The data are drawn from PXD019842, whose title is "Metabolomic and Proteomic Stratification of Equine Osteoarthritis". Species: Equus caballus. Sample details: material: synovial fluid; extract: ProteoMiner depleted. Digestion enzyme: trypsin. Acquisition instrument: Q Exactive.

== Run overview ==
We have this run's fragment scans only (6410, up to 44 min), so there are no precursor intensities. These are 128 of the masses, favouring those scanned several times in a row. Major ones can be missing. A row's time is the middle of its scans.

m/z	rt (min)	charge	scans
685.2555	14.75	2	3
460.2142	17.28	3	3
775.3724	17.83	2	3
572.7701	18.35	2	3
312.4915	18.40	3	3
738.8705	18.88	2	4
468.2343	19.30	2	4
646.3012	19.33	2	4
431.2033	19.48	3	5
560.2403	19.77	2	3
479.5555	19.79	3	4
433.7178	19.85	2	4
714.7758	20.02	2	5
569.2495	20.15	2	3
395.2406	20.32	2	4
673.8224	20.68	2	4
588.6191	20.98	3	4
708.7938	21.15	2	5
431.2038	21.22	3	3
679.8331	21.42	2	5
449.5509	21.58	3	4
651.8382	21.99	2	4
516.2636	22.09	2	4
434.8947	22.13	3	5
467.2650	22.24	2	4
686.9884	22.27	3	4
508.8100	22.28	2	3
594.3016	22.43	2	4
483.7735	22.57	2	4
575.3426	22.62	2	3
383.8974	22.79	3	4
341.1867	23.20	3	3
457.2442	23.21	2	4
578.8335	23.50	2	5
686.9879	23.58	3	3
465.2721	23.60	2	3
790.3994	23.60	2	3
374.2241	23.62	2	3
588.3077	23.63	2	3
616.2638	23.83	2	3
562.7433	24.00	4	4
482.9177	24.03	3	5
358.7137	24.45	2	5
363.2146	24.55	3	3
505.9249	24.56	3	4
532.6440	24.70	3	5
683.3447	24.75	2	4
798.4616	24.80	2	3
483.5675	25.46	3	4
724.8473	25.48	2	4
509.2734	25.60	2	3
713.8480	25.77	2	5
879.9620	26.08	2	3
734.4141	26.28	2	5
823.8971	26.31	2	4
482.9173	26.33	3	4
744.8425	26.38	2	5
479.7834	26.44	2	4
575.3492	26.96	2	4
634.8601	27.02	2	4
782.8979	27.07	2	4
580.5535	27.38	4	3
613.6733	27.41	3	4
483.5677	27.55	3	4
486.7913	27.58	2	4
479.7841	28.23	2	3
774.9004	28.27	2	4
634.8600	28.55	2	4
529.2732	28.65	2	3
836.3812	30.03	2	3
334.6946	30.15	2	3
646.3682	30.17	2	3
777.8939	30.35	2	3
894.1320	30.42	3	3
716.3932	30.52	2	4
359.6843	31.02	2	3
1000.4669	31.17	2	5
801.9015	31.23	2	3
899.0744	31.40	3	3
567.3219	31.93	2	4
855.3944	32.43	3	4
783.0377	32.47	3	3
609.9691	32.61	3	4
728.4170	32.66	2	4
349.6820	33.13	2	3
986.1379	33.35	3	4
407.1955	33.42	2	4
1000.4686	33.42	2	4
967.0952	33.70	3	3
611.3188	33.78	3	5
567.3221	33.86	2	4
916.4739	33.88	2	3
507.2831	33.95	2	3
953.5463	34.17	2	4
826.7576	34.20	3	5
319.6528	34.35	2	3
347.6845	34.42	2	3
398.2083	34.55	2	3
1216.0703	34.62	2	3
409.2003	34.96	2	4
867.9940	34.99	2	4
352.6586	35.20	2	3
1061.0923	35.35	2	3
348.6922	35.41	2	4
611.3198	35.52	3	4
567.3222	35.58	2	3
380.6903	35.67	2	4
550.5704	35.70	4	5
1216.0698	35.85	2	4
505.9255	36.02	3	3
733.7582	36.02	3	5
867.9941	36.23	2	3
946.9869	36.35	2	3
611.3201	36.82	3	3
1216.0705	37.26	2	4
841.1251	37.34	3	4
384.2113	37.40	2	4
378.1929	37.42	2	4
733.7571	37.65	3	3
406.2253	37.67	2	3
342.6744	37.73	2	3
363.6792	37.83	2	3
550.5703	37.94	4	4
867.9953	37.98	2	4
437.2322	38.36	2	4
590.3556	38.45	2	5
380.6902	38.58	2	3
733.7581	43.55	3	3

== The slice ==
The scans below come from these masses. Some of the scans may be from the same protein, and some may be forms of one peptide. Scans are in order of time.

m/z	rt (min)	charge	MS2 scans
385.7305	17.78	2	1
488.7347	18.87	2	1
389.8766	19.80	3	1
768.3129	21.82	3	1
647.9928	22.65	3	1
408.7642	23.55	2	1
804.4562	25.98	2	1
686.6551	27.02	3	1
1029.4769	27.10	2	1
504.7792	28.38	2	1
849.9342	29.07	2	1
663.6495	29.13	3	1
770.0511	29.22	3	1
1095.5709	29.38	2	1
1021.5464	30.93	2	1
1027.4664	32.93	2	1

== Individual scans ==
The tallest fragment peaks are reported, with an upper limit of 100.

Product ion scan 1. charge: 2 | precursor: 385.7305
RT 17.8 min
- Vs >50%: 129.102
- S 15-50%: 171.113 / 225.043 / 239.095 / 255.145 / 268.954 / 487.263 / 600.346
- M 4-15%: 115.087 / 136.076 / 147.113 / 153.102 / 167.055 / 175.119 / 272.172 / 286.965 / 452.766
Top candidate: GLLGTGPR (prob. 95%)
From: Cytosolic carboxypeptidase-like protein 5 (AGBL5, A0A9L0TIC4)
Matched peaks: 153.102 is b2-H2O | 171.113 is b2 | 175.119 is y1 | 255.145 is y2-NH3 | 272.172 is y2 | 487.263 is y5 | 600.346 is y6

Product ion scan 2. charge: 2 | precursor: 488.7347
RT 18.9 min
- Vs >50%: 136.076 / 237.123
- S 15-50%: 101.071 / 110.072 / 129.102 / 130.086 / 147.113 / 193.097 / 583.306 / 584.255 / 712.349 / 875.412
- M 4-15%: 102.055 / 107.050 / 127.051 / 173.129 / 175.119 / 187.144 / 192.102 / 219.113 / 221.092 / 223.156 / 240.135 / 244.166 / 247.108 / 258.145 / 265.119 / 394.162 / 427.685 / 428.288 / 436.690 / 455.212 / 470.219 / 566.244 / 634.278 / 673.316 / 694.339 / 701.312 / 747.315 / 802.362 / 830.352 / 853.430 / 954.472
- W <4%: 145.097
Top candidate: TYEATLEK + a sodium ion in place of a proton (+21.982 Da) (site open) (prob. 90%)
From: Albumin (ALB, P35747)
Matched peaks: 102.055 is immonium E | 129.102 is y1-H2O | 130.086 is y1-NH3 | 136.076 is immonium Y | 147.113 is y1 | 237.123 is a2 | 247.108 is b2-H2O | 265.119 is b2 | 394.162 is b3 | 566.244 is b5 | 583.306 is y5 | 694.339 is y6-H2O | 712.349 is y6 | 802.362 is a7 | 830.352 is b7 | 875.412 is y7

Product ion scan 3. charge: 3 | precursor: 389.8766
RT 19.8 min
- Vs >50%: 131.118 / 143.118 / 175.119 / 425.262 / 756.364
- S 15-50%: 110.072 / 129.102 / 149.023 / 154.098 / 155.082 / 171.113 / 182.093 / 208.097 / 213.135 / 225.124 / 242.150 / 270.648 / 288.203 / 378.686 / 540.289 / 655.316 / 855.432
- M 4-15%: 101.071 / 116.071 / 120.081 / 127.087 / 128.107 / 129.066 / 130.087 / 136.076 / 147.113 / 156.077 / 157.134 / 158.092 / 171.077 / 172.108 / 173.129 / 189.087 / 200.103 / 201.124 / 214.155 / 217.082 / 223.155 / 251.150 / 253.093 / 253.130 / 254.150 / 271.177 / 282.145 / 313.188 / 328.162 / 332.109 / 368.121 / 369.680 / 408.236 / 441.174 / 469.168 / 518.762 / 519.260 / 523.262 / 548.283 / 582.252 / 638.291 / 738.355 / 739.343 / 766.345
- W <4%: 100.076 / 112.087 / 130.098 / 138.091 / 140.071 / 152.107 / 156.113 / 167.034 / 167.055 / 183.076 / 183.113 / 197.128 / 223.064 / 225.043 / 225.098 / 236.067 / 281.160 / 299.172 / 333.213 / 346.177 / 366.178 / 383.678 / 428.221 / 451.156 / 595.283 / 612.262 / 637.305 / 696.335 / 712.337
Top candidate: LQAVTDDHIR (prob. 99%)
From: Biliverdin reductase B (BLVRB, F7D2D9)
Matched peaks: 101.071 is immonium Q | 110.072 is immonium H | 112.087 is immonium R-NH3 | 143.118 is internal AV-CO | 158.092 is y1-NH3 | 171.113 is internal AV | 172.108 is internal QA-CO | 173.129 is internal VT-CO | 175.119 is y1 | 183.113 is internal VT-H2O | 189.087 is internal TD-CO | 200.103 is internal QA | 201.124 is internal VT | 213.135 is y3++ | 214.155 is a2 | 217.082 is internal TD | 223.155 is internal HI-CO | 225.098 is internal DH-CO | 225.124 is b2-NH3 | 242.150 is b2 | 251.150 is internal HI | 253.093 is internal DH | 270.648 is y4++ | 271.177 is y2-NH3 | 288.203 is y2 | 299.172 is internal QAV | 313.188 is b3 | 328.162 is y5++ | 332.109 is internal TDD | 366.178 is internal DHI | 368.121 is internal DDH | 369.680 is y6-H2O++ | 378.686 is y6++ | 408.236 is y3-NH3 | 425.262 is y3 | 428.221 is y7++ | 469.168 is internal TDDH | 518.762 is y9-H2O++ | 519.260 is y9-NH3++ | 523.262 is y4-NH3 | 540.289 is y4 | 637.305 is y5-H2O | 638.291 is y5-NH3 | 655.316 is y5 | 738.355 is y6-H2O | 739.343 is y6-NH3 | 756.364 is y6 | 855.432 is y7

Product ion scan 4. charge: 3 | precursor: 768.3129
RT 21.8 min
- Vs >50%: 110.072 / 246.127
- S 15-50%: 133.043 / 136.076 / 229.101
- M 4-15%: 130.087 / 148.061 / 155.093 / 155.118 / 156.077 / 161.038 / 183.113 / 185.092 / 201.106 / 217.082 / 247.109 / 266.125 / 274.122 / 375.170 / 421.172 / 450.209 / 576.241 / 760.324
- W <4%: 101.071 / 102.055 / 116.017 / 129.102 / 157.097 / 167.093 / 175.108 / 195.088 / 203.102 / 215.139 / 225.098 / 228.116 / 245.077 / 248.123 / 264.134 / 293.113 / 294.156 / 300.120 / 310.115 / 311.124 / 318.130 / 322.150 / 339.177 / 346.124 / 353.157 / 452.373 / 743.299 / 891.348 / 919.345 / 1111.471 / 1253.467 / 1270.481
Top candidate: C[Carbamidomethyl]LTTDEYDGHSTYPSHQYE (prob. 90%)
From: Biliverdin reductase B (BLVRB, F7D2D9)
Matched peaks: 101.071 is immonium Q | 102.055 is immonium E | 110.072 is immonium H | 133.043 is a1 | 136.076 is immonium Y | 148.061 is y1 | 157.097 is internal PS-CO | 167.093 is internal GH-CO | 175.108 is internal TT-CO | 185.092 is internal PS | 195.088 is internal GH | 203.102 is internal TT | 215.139 is internal LT | 217.082 is internal TD | 225.098 is internal HS | 245.077 is internal DE | 246.127 is a2 | 266.125 is internal HQ | 274.122 is b2 | 293.113 is y2-H2O | 300.120 is internal TTD-H2O | 310.115 is internal DGH | 311.124 is y2 | 318.130 is internal TTD | 322.150 is internal PSH | 346.124 is internal TDE | 353.157 is internal SHQ | 375.170 is b3 | 421.172 is y3-H2O | 450.209 is internal PSHQ | 576.241 is y4 | 743.299 is y6-NH3 | 760.324 is y6 | 1111.471 is y9

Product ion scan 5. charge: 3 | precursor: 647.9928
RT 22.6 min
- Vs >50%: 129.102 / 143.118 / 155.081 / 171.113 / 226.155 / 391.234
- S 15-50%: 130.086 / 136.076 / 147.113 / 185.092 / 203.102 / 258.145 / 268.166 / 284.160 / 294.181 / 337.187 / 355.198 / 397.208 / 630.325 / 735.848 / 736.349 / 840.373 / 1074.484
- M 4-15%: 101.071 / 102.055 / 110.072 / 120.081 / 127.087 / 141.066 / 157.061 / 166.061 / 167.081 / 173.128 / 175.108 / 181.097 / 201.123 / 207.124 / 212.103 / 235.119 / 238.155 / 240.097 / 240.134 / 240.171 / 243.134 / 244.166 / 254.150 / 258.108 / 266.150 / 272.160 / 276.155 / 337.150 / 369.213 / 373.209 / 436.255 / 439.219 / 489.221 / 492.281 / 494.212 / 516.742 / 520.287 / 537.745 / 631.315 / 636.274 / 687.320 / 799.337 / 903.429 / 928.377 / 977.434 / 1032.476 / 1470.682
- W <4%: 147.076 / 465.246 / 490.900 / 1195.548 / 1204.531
Top candidate: AVTTVPGLEPHGSQEYEK (prob. 99%)
From: Ankyrin-1 (ANK1, A0A3Q2H0W2)
Matched peaks: 101.071 is immonium Q | 102.055 is immonium E | 110.072 is immonium H | 129.102 is y1-H2O | 130.086 is y1-NH3 | 136.076 is immonium Y | 143.118 is a2 | 147.113 is y1 | 171.113 is b2 | 244.166 is a3 | 254.150 is b3-H2O | 258.145 is y2-H2O | 268.166 is internal PGL | 272.160 is b3 | 276.155 is y2 | 355.198 is b4-H2O | 373.209 is b4 | 397.208 is internal PGLE | 439.219 is y3 | 489.221 is y8++ | 537.745 is y9++ | 636.274 is internal PHGSQE | 687.320 is y12++ | 735.848 is y13++ | 736.349 is y13++ 13C | 840.373 is y7 | 977.434 is y8 | 1074.484 is y9 | 1470.682 is y13

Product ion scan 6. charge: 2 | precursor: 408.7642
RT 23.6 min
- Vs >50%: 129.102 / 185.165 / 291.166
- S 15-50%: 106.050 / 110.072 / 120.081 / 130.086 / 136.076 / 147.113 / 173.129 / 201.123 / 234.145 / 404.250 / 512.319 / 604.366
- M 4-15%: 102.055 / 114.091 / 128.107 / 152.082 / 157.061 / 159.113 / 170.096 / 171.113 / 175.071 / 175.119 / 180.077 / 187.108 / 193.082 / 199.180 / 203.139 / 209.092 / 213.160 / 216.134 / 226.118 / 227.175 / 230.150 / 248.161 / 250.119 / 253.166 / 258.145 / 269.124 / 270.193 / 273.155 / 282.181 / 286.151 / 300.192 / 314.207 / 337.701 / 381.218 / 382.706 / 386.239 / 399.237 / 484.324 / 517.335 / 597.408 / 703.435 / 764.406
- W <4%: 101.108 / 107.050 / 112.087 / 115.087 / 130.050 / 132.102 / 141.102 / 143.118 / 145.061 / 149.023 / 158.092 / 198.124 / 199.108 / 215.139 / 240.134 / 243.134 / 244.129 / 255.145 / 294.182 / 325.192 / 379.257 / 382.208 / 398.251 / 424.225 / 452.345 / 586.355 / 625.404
Top candidate: LVSLIGSK (prob. 99%)
From: Proteasome subunit alpha type (PSMA1, F6WZW6)
Matched peaks: 101.108 is immonium K | 129.102 is y1-H2O | 130.086 is y1-NH3 | 143.118 is internal IG-CO | 145.061 is internal GS | 147.113 is y1 | 159.113 is internal VS-CO | 171.113 is internal IG | 173.129 is internal SL-CO | 185.165 is a2 | 187.108 is internal VS | 199.180 is internal LI-CO | 201.123 is internal SL | 213.160 is b2 | 216.134 is y2-H2O | 227.175 is internal LI | 234.145 is y2 | 240.134 is internal IGS-H2O | 258.145 is internal IGS | 273.155 is y3-H2O | 282.181 is b3-H2O | 291.166 is y3 | 300.192 is b3 | 314.207 is internal SLI | 386.239 is y4-H2O | 404.250 is y4 | 517.335 is y5 | 586.355 is y6-H2O | 604.366 is y6 | 703.435 is y7

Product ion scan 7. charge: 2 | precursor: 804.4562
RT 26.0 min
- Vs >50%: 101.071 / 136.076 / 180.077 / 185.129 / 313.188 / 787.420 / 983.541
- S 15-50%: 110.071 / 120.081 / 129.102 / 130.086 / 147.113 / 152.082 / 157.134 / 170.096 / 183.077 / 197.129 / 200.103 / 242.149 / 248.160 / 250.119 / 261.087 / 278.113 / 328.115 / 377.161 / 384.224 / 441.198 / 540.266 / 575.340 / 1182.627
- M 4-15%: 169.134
Top candidate: LALQAQPVPDDLVTK (prob. 99%)
From: Ankyrin-1 (ANK1, A0A3Q2H0W2)
Matched peaks: 101.071 is immonium Q | 129.102 is y1-H2O | 130.086 is y1-NH3 | 147.113 is y1 | 157.134 is a2 | 185.129 is b2 | 248.160 is y2 | 313.188 is internal ALQ | 328.115 is internal PDD | 384.224 is internal ALQA | 441.198 is internal PDDL | 540.266 is internal PDDLV | 575.340 is y5 | 787.420 is y7 | 983.541 is y9 | 1182.627 is y11

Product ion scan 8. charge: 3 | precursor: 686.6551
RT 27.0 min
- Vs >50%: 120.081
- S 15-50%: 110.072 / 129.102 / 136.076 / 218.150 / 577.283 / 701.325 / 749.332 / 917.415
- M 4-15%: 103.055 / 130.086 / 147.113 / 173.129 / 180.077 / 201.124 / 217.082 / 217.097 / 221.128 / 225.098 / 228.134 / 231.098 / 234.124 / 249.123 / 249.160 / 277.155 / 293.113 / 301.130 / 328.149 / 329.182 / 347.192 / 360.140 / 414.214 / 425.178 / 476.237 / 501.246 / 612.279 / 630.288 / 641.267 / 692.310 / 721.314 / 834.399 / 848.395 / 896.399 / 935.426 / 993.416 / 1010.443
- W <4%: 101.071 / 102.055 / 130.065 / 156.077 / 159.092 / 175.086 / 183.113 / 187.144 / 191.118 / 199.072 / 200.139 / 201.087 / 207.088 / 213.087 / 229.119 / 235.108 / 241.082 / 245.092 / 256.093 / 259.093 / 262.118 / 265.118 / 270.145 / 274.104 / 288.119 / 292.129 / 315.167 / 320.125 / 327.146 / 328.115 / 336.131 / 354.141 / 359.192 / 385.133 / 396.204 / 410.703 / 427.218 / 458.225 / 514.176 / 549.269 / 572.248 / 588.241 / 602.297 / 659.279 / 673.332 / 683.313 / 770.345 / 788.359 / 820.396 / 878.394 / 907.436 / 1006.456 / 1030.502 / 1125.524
Top candidate: LYHSEAFSINFGDTEEAK (prob. 99%)
From: Serpin family A member 1 (SERPINA1, A0A5F5PRE7)
Matched peaks: 102.055 is immonium E | 110.072 is immonium H | 120.081 is immonium F | 129.102 is y1-H2O | 130.086 is y1-NH3 | 136.076 is immonium Y | 147.113 is y1 | 199.072 is internal SE-H2O | 200.139 is y2-H2O | 201.087 is internal EA | 201.124 is y2-NH3 | 207.088 is internal HS-H2O | 213.087 is internal TE-H2O | 217.082 is internal SE | 217.097 is internal FS-H2O | 218.150 is y2 | 225.098 is internal HS | 228.134 is internal IN | 231.098 is internal TE | 234.124 is internal NF-CO | 235.108 is internal FS | 241.082 is internal EE-H2O | 249.160 is a2 | 256.093 is internal GDT-H2O | 259.093 is internal EE | 262.118 is internal NF | 274.104 is internal GDT | 277.155 is b2 | 288.119 is internal SEA | 301.130 is internal YH | 315.167 is internal SIN | 320.125 is internal FGD | 329.182 is y3-H2O | 336.131 is internal HSE-H2O | 347.192 is y3 | 354.141 is internal HSE | 360.140 is internal TEE | 396.204 is b3-H2O | 414.214 is b3 | 425.178 is internal HSEA | 458.225 is y4-H2O | 476.237 is y4 | 501.246 is b4 | 577.283 is y5 | 602.297 is a5 | 612.279 is b5-H2O | 630.288 is b5 | 673.332 is a6 | 683.313 is b6-H2O | 692.310 is y6 | 701.325 is b6 | 749.332 is y7 | 770.345 is y14-H2O++ | 820.396 is a7 | 848.395 is b7 | 878.394 is y8-H2O | 896.399 is y8 | 907.436 is a8 | 917.415 is b8-H2O | 935.426 is b8 | 993.416 is y9-NH3 | 1010.443 is y9 | 1030.502 is b9-H2O
Probable co-eluting peptide: TFYQIGDSWEK (2+), giving 249.123 is b2 | 549.269 is y4 | 721.314 is y6 | 834.399 is y7 | 1125.524 is y9

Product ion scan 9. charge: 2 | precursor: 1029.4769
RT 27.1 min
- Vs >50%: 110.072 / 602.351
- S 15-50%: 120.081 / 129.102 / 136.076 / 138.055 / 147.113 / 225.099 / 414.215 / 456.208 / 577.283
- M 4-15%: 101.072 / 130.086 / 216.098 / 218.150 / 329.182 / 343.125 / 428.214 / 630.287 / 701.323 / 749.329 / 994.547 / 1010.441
Same neutral mass as scan 8, in a different charge state and at about the same time. Recurring here: that scan's b3, b5, b6, y1, y2, y5, y7 and y9.
Top candidate: LYHSEAFSINFGDTEEAK (prob. 90%)
From: Serpin family A member 1 (SERPINA1, A0A5F5PRE7)
Matched peaks: 110.072 is immonium H | 120.081 is immonium F | 129.102 is y1-H2O | 130.086 is y1-NH3 | 136.076 is immonium Y | 147.113 is y1 | 218.150 is y2 | 225.099 is internal HS | 329.182 is y3-H2O | 414.215 is b3 | 577.283 is y5 | 630.287 is b5 | 701.323 is b6 | 749.329 is y7 | 1010.441 is y9

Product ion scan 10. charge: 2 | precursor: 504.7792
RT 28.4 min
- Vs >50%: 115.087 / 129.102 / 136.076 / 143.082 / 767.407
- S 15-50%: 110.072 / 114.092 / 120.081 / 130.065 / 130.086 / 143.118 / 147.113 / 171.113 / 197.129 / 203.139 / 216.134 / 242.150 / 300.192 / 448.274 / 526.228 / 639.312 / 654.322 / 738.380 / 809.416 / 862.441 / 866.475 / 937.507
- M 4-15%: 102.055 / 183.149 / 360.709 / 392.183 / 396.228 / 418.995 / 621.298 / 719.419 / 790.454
Top candidate: AAVLALWDK with a sodium ion in place of a proton (+21.982 Da) (unlocalised) (prob. 90%)
From: Hemoglobin subunit beta (HBB, P02062) (or a close relative)
Matched peaks: 115.087 is a2 | 129.102 is y1-H2O | 130.086 is y1-NH3 | 143.082 is b2 | 147.113 is y1 | 242.150 is b3 | 654.322 is y5 | 767.407 is y6 | 862.441 is b8 | 866.475 is y7 | 937.507 is y8

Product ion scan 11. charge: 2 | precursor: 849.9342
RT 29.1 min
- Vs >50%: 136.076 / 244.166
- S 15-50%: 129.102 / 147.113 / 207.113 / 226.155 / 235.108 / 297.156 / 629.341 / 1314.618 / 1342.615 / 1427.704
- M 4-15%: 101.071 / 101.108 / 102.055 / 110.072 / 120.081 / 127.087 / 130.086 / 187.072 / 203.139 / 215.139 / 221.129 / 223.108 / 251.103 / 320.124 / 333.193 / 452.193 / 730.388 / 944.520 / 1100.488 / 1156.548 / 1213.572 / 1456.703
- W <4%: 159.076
Top candidate: ADLSYDVGVSALEIPK plus a sodium ion in place of a proton (+21.982 Da), site not determined (prob. 40%) / something unlisted (prob. 60%)
From: Histidine-rich glycoprotein (hrg, A0A915VF08), if the peptide is right
Matched peaks: 101.108 is immonium K | 102.055 is immonium E | 129.102 is y1-H2O | 130.086 is y1-NH3 | 136.076 is immonium Y | 147.113 is y1 | 159.076 is a2 | 187.072 is b2 | 223.108 is internal SY-CO | 226.155 is y2-H2O | 244.166 is y2 | 251.103 is internal SY | 1100.488 is b11 | 1213.572 is b12 | 1314.618 is a13 | 1342.615 is b13

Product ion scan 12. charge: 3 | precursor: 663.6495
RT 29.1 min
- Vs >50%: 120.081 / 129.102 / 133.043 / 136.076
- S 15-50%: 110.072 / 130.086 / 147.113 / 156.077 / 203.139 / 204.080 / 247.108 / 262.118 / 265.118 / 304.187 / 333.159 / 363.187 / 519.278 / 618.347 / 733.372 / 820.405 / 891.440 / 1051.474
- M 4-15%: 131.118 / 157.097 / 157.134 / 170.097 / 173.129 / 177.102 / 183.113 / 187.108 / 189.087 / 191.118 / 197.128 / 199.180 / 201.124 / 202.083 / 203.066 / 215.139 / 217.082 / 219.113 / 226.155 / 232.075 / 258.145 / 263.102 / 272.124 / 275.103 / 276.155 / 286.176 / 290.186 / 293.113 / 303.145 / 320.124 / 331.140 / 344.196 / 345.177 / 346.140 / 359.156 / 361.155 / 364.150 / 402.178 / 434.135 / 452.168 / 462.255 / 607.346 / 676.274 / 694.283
Top candidate: EYAFNSLLC[Carbamidomethyl]ASDVGVSEK (prob. 99%)
From: Alpha-2-macroglobulin (A2M, F6QAD8)
Matched peaks: 120.081 is immonium F | 129.102 is y1-H2O | 130.086 is y1-NH3 | 133.043 is immonium C(cam) | 136.076 is immonium Y | 147.113 is y1 | 157.097 is internal VG | 173.129 is internal SL-CO | 183.113 is internal SL-H2O | 187.108 is internal VS | 189.087 is internal SE-CO | 191.118 is internal AF-CO | 201.124 is internal SL | 202.083 is internal NS | 203.066 is internal SD | 204.080 is internal C[Carbamidomethyl]A-CO | 217.082 is internal SE | 219.113 is internal AF | 232.075 is internal C[Carbamidomethyl]A | 258.145 is y2-H2O | 262.118 is internal FN | 265.118 is a2 | 272.124 is internal DVG | 275.103 is b2-H2O | 276.155 is y2 | 293.113 is b2 | 345.177 is y3-H2O | 346.140 is b3-H2O | 359.156 is internal SDVG | 363.187 is y3 | 364.150 is b3 | 434.135 is internal C[Carbamidomethyl]ASD | 462.255 is y4 | 519.278 is y5 | 618.347 is y6 | 694.283 is b6-H2O | 733.372 is y7 | 820.405 is y8 | 891.440 is y9 | 1051.474 is y10

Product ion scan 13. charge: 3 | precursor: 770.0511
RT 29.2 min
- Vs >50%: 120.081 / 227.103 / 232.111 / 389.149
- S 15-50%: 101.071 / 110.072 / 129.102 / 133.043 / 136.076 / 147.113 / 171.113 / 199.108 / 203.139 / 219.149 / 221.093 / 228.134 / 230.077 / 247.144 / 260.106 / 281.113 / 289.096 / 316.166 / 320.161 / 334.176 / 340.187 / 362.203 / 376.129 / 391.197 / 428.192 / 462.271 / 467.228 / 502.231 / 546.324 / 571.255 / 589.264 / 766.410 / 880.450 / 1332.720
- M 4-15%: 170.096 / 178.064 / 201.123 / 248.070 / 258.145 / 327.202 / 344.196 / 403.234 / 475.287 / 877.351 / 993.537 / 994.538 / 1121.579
Top candidate: C[Carbamidomethyl]VEISC[Carbamidomethyl]QVPEILNGYAISQK (prob. 99%)
From: Complement factor H (CFH, F7E3H8)
Matched peaks: 101.071 is immonium Q | 129.102 is y1-H2O | 133.043 is a1 | 136.076 is immonium Y | 147.113 is y1 | 232.111 is a2 | 258.145 is y2-NH3 | 260.106 is b2 | 340.187 is internal PEI | 344.196 is y3-H2O | 362.203 is y3 | 376.129 is internal SC[Carbamidomethyl]Q | 389.149 is b3 | 475.287 is y4 | 502.231 is b4 | 546.324 is y5 | 571.255 is b5-H2O | 589.264 is b5 | 766.410 is y7 | 877.351 is b7 | 880.450 is y8 | 993.537 is y9 | 994.538 is y9 13C | 1332.720 is y12

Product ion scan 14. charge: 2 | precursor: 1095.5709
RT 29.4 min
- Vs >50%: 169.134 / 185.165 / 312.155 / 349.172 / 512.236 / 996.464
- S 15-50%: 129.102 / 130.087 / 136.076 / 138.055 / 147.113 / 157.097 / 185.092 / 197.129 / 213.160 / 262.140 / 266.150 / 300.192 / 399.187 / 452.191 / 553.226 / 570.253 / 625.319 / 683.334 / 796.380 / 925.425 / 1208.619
Top candidate: VLSPVDSGNILVAEGNLYSDK (prob. 99%)
From: Spectrin beta chain (SPTB, A0A3Q2HTV6)
Matched peaks: 129.102 is y1-H2O | 130.087 is y1-NH3 | 136.076 is immonium Y | 147.113 is y1 | 157.097 is internal SP-CO | 169.134 is internal PV-CO | 185.092 is internal SP | 185.165 is a2 | 197.129 is internal PV | 213.160 is b2 | 262.140 is y2 | 300.192 is b3 | 312.155 is internal PVD | 349.172 is y3 | 399.187 is internal SPVD | 512.236 is y4 | 570.253 is internal PVDSGN | 625.319 is y5 | 796.380 is y7 | 925.425 is y8 | 996.464 is y9 | 1208.619 is y11

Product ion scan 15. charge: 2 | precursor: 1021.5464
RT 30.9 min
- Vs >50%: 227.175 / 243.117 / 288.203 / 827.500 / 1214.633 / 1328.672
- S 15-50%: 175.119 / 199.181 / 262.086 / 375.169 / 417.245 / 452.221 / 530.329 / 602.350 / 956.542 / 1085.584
Top candidate: ILLM[Oxidation]NLNEEEPTVLELR (prob. 99%)
From: Paraoxonase (PON1, A0A9L0T0M3)
Matched peaks: 175.119 is y1 | 199.181 is a2 | 227.175 is b2 | 262.086 is internal M[Oxidation]N | 288.203 is y2 | 375.169 is internal LM[Oxidation]N | 417.245 is y3 | 530.329 is y4 | 827.500 is y7 | 956.542 is y8 | 1085.584 is y9 | 1214.633 is y10 | 1328.672 is y11

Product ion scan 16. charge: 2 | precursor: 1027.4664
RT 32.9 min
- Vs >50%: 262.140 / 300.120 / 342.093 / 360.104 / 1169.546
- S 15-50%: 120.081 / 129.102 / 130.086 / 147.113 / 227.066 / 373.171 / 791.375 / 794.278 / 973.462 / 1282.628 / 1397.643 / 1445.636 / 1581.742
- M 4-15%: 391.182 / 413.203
Top candidate: EDDLPSDLPALAADFAEDK + a sodium ion in place of a proton (+21.982 Da) (site open) (prob. 90%)
From: Albumin (ALB, P35747)
Matched peaks: 120.081 is immonium F | 129.102 is y1-H2O | 130.086 is y1-NH3 | 147.113 is y1 | 227.066 is b2-H2O | 262.140 is y2 | 300.120 is internal PSD | 342.093 is b3-H2O | 360.104 is b3 | 373.171 is y3-H2O | 391.182 is y3 | 413.203 is internal DLPS | 791.375 is y15++ | 1169.546 is y11 | 1282.628 is y12 | 1397.643 is y13 | 1445.636 is b14 | 1581.742 is y15

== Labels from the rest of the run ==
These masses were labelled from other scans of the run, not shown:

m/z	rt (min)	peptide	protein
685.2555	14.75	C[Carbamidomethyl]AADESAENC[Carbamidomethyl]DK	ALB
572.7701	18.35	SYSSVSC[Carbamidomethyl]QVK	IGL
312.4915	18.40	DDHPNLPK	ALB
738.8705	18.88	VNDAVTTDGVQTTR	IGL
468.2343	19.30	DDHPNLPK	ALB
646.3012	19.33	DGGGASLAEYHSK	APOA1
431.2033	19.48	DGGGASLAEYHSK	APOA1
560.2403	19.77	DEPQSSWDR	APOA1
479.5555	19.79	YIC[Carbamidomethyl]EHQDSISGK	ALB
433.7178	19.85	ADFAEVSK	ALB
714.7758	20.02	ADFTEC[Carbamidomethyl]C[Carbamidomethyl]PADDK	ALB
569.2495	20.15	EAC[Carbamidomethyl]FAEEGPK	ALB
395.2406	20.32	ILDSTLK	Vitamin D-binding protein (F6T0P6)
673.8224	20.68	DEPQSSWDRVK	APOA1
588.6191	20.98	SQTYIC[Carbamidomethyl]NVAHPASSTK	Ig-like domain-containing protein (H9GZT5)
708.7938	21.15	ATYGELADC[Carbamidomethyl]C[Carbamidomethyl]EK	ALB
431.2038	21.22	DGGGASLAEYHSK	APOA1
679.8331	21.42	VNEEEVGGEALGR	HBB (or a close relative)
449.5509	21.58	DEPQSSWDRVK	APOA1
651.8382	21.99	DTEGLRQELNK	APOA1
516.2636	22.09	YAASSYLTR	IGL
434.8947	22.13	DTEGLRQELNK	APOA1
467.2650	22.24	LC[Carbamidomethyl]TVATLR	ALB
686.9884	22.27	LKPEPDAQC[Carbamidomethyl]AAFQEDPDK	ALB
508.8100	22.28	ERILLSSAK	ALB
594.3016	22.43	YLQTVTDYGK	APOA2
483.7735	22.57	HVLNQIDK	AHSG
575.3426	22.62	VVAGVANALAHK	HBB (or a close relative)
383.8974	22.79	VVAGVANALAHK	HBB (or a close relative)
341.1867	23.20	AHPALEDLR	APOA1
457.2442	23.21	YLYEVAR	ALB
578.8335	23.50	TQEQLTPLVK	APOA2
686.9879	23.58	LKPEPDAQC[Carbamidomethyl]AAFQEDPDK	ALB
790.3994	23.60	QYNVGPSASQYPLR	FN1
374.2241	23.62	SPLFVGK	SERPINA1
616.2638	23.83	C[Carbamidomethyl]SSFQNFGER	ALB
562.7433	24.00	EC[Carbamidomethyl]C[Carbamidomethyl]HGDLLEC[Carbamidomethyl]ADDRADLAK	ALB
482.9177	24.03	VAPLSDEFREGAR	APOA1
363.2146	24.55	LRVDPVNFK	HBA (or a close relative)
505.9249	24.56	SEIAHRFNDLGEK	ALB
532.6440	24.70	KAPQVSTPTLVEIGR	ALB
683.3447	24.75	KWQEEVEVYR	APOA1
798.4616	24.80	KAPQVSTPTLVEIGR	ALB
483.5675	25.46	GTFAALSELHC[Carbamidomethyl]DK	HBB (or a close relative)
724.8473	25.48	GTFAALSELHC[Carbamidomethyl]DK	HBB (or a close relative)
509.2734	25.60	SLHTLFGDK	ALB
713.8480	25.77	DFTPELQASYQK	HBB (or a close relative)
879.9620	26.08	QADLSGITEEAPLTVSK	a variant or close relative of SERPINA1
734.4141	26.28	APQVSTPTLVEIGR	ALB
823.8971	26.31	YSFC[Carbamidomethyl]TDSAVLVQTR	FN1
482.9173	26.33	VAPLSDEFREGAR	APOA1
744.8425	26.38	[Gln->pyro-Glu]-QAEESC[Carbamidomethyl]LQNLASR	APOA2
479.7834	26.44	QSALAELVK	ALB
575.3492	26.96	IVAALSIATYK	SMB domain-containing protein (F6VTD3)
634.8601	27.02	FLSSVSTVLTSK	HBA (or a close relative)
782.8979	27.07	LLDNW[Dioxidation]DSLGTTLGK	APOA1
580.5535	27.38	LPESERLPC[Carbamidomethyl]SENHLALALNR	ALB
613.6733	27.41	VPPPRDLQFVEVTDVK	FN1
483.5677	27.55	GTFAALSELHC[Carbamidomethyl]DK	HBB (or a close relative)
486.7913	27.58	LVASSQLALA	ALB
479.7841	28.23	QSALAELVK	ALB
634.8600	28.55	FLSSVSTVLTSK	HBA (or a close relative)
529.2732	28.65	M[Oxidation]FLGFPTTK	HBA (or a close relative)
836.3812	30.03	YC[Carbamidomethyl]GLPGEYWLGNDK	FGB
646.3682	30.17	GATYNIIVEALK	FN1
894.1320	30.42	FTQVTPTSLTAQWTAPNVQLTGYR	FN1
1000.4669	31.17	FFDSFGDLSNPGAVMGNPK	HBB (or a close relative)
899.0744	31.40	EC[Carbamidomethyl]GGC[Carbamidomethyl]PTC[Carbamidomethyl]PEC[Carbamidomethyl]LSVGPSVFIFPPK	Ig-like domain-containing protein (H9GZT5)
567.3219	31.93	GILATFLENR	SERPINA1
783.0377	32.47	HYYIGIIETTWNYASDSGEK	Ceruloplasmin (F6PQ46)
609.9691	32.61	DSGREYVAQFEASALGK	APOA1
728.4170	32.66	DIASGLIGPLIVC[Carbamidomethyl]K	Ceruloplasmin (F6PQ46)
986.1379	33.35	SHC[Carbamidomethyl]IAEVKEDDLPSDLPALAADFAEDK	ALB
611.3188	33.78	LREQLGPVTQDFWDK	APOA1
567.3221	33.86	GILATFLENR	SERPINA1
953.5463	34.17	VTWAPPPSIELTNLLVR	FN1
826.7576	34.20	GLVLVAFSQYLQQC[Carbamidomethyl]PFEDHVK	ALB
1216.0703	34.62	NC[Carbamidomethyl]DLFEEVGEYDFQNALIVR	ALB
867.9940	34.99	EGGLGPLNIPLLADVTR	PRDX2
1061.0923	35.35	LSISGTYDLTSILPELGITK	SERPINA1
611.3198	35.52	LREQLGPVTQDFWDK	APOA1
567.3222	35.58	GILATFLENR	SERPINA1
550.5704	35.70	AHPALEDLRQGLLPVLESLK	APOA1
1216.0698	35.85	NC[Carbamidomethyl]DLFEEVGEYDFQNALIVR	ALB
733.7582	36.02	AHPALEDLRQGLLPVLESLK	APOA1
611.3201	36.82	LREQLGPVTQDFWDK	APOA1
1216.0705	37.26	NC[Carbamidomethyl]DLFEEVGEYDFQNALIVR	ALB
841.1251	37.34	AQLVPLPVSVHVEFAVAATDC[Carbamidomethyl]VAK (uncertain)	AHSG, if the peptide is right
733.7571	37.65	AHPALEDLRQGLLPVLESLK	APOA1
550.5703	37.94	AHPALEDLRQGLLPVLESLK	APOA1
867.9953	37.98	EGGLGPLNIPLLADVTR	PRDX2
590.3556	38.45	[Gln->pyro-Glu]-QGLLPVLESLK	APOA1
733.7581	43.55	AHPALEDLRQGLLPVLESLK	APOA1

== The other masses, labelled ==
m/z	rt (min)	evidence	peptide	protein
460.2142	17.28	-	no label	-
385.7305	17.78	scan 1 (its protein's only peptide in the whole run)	GLLGTGPR	AGBL5 (rests on one peptide)
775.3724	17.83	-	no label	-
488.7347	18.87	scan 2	TYEATLEK with a sodium ion in place of a proton (+21.982 Da) (unlocalised)	ALB
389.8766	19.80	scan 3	LQAVTDDHIR	BLVRB
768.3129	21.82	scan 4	C[Carbamidomethyl]LTTDEYDGHSTYPSHQYE	BLVRB
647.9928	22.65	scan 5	AVTTVPGLEPHGSQEYEK	ANK1
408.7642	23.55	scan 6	LVSLIGSK	PSMA1
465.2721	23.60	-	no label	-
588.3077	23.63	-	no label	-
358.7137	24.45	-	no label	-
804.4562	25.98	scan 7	LALQAQPVPDDLVTK	ANK1
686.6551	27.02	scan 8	LYHSEAFSINFGDTEEAK	SERPINA1
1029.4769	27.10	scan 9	LYHSEAFSINFGDTEEAK	SERPINA1
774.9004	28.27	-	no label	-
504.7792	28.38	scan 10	AAVLALWDK with a sodium ion in place of a proton (+21.982 Da) (unlocalised)	HBB (or a close relative)
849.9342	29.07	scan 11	ADLSYDVGVSALEIPK and a sodium ion in place of a proton (+21.982 Da), position not fixed by the fragments (only a guess)	hrg, if the peptide is right
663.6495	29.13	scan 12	EYAFNSLLC[Carbamidomethyl]ASDVGVSEK	A2M
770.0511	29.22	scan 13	C[Carbamidomethyl]VEISC[Carbamidomethyl]QVPEILNGYAISQK	CFH
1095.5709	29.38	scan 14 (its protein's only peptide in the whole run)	VLSPVDSGNILVAEGNLYSDK	SPTB (rests on one peptide)
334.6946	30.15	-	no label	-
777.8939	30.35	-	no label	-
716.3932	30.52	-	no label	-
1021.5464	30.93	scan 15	ILLM[Oxidation]NLNEEEPTVLELR	PON1
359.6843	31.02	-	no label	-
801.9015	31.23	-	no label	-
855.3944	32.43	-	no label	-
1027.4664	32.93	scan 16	EDDLPSDLPALAADFAEDK with a sodium ion in place of a proton (+21.982 Da) (unlocalised)	ALB
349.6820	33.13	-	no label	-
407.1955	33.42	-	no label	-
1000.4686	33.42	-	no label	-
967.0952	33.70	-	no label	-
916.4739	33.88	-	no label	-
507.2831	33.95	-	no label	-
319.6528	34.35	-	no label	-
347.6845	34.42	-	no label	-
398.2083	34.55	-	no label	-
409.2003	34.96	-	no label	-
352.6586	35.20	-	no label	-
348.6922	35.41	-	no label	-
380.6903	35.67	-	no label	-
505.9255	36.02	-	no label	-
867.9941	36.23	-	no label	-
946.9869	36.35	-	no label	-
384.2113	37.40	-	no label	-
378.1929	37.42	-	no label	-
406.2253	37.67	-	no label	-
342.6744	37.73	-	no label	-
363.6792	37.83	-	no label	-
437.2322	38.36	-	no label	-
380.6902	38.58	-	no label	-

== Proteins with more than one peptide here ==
- Scans 2 and 16: 2 peptides of Albumin (ALB, P35747). These scans cover residues 318-336 and 375-382 of its 607 residues.
- Scans 3 and 4: 2 peptides of Biliverdin reductase B (BLVRB, F7D2D9). These scans cover residues 141-150 and 205-223 of its 223 residues.
- Scans 5 and 7: 2 peptides of Ankyrin-1 (ANK1, A0A3Q2H0W2). These scans cover residues 1147-1161 and 1776-1793 of its 1921 residues.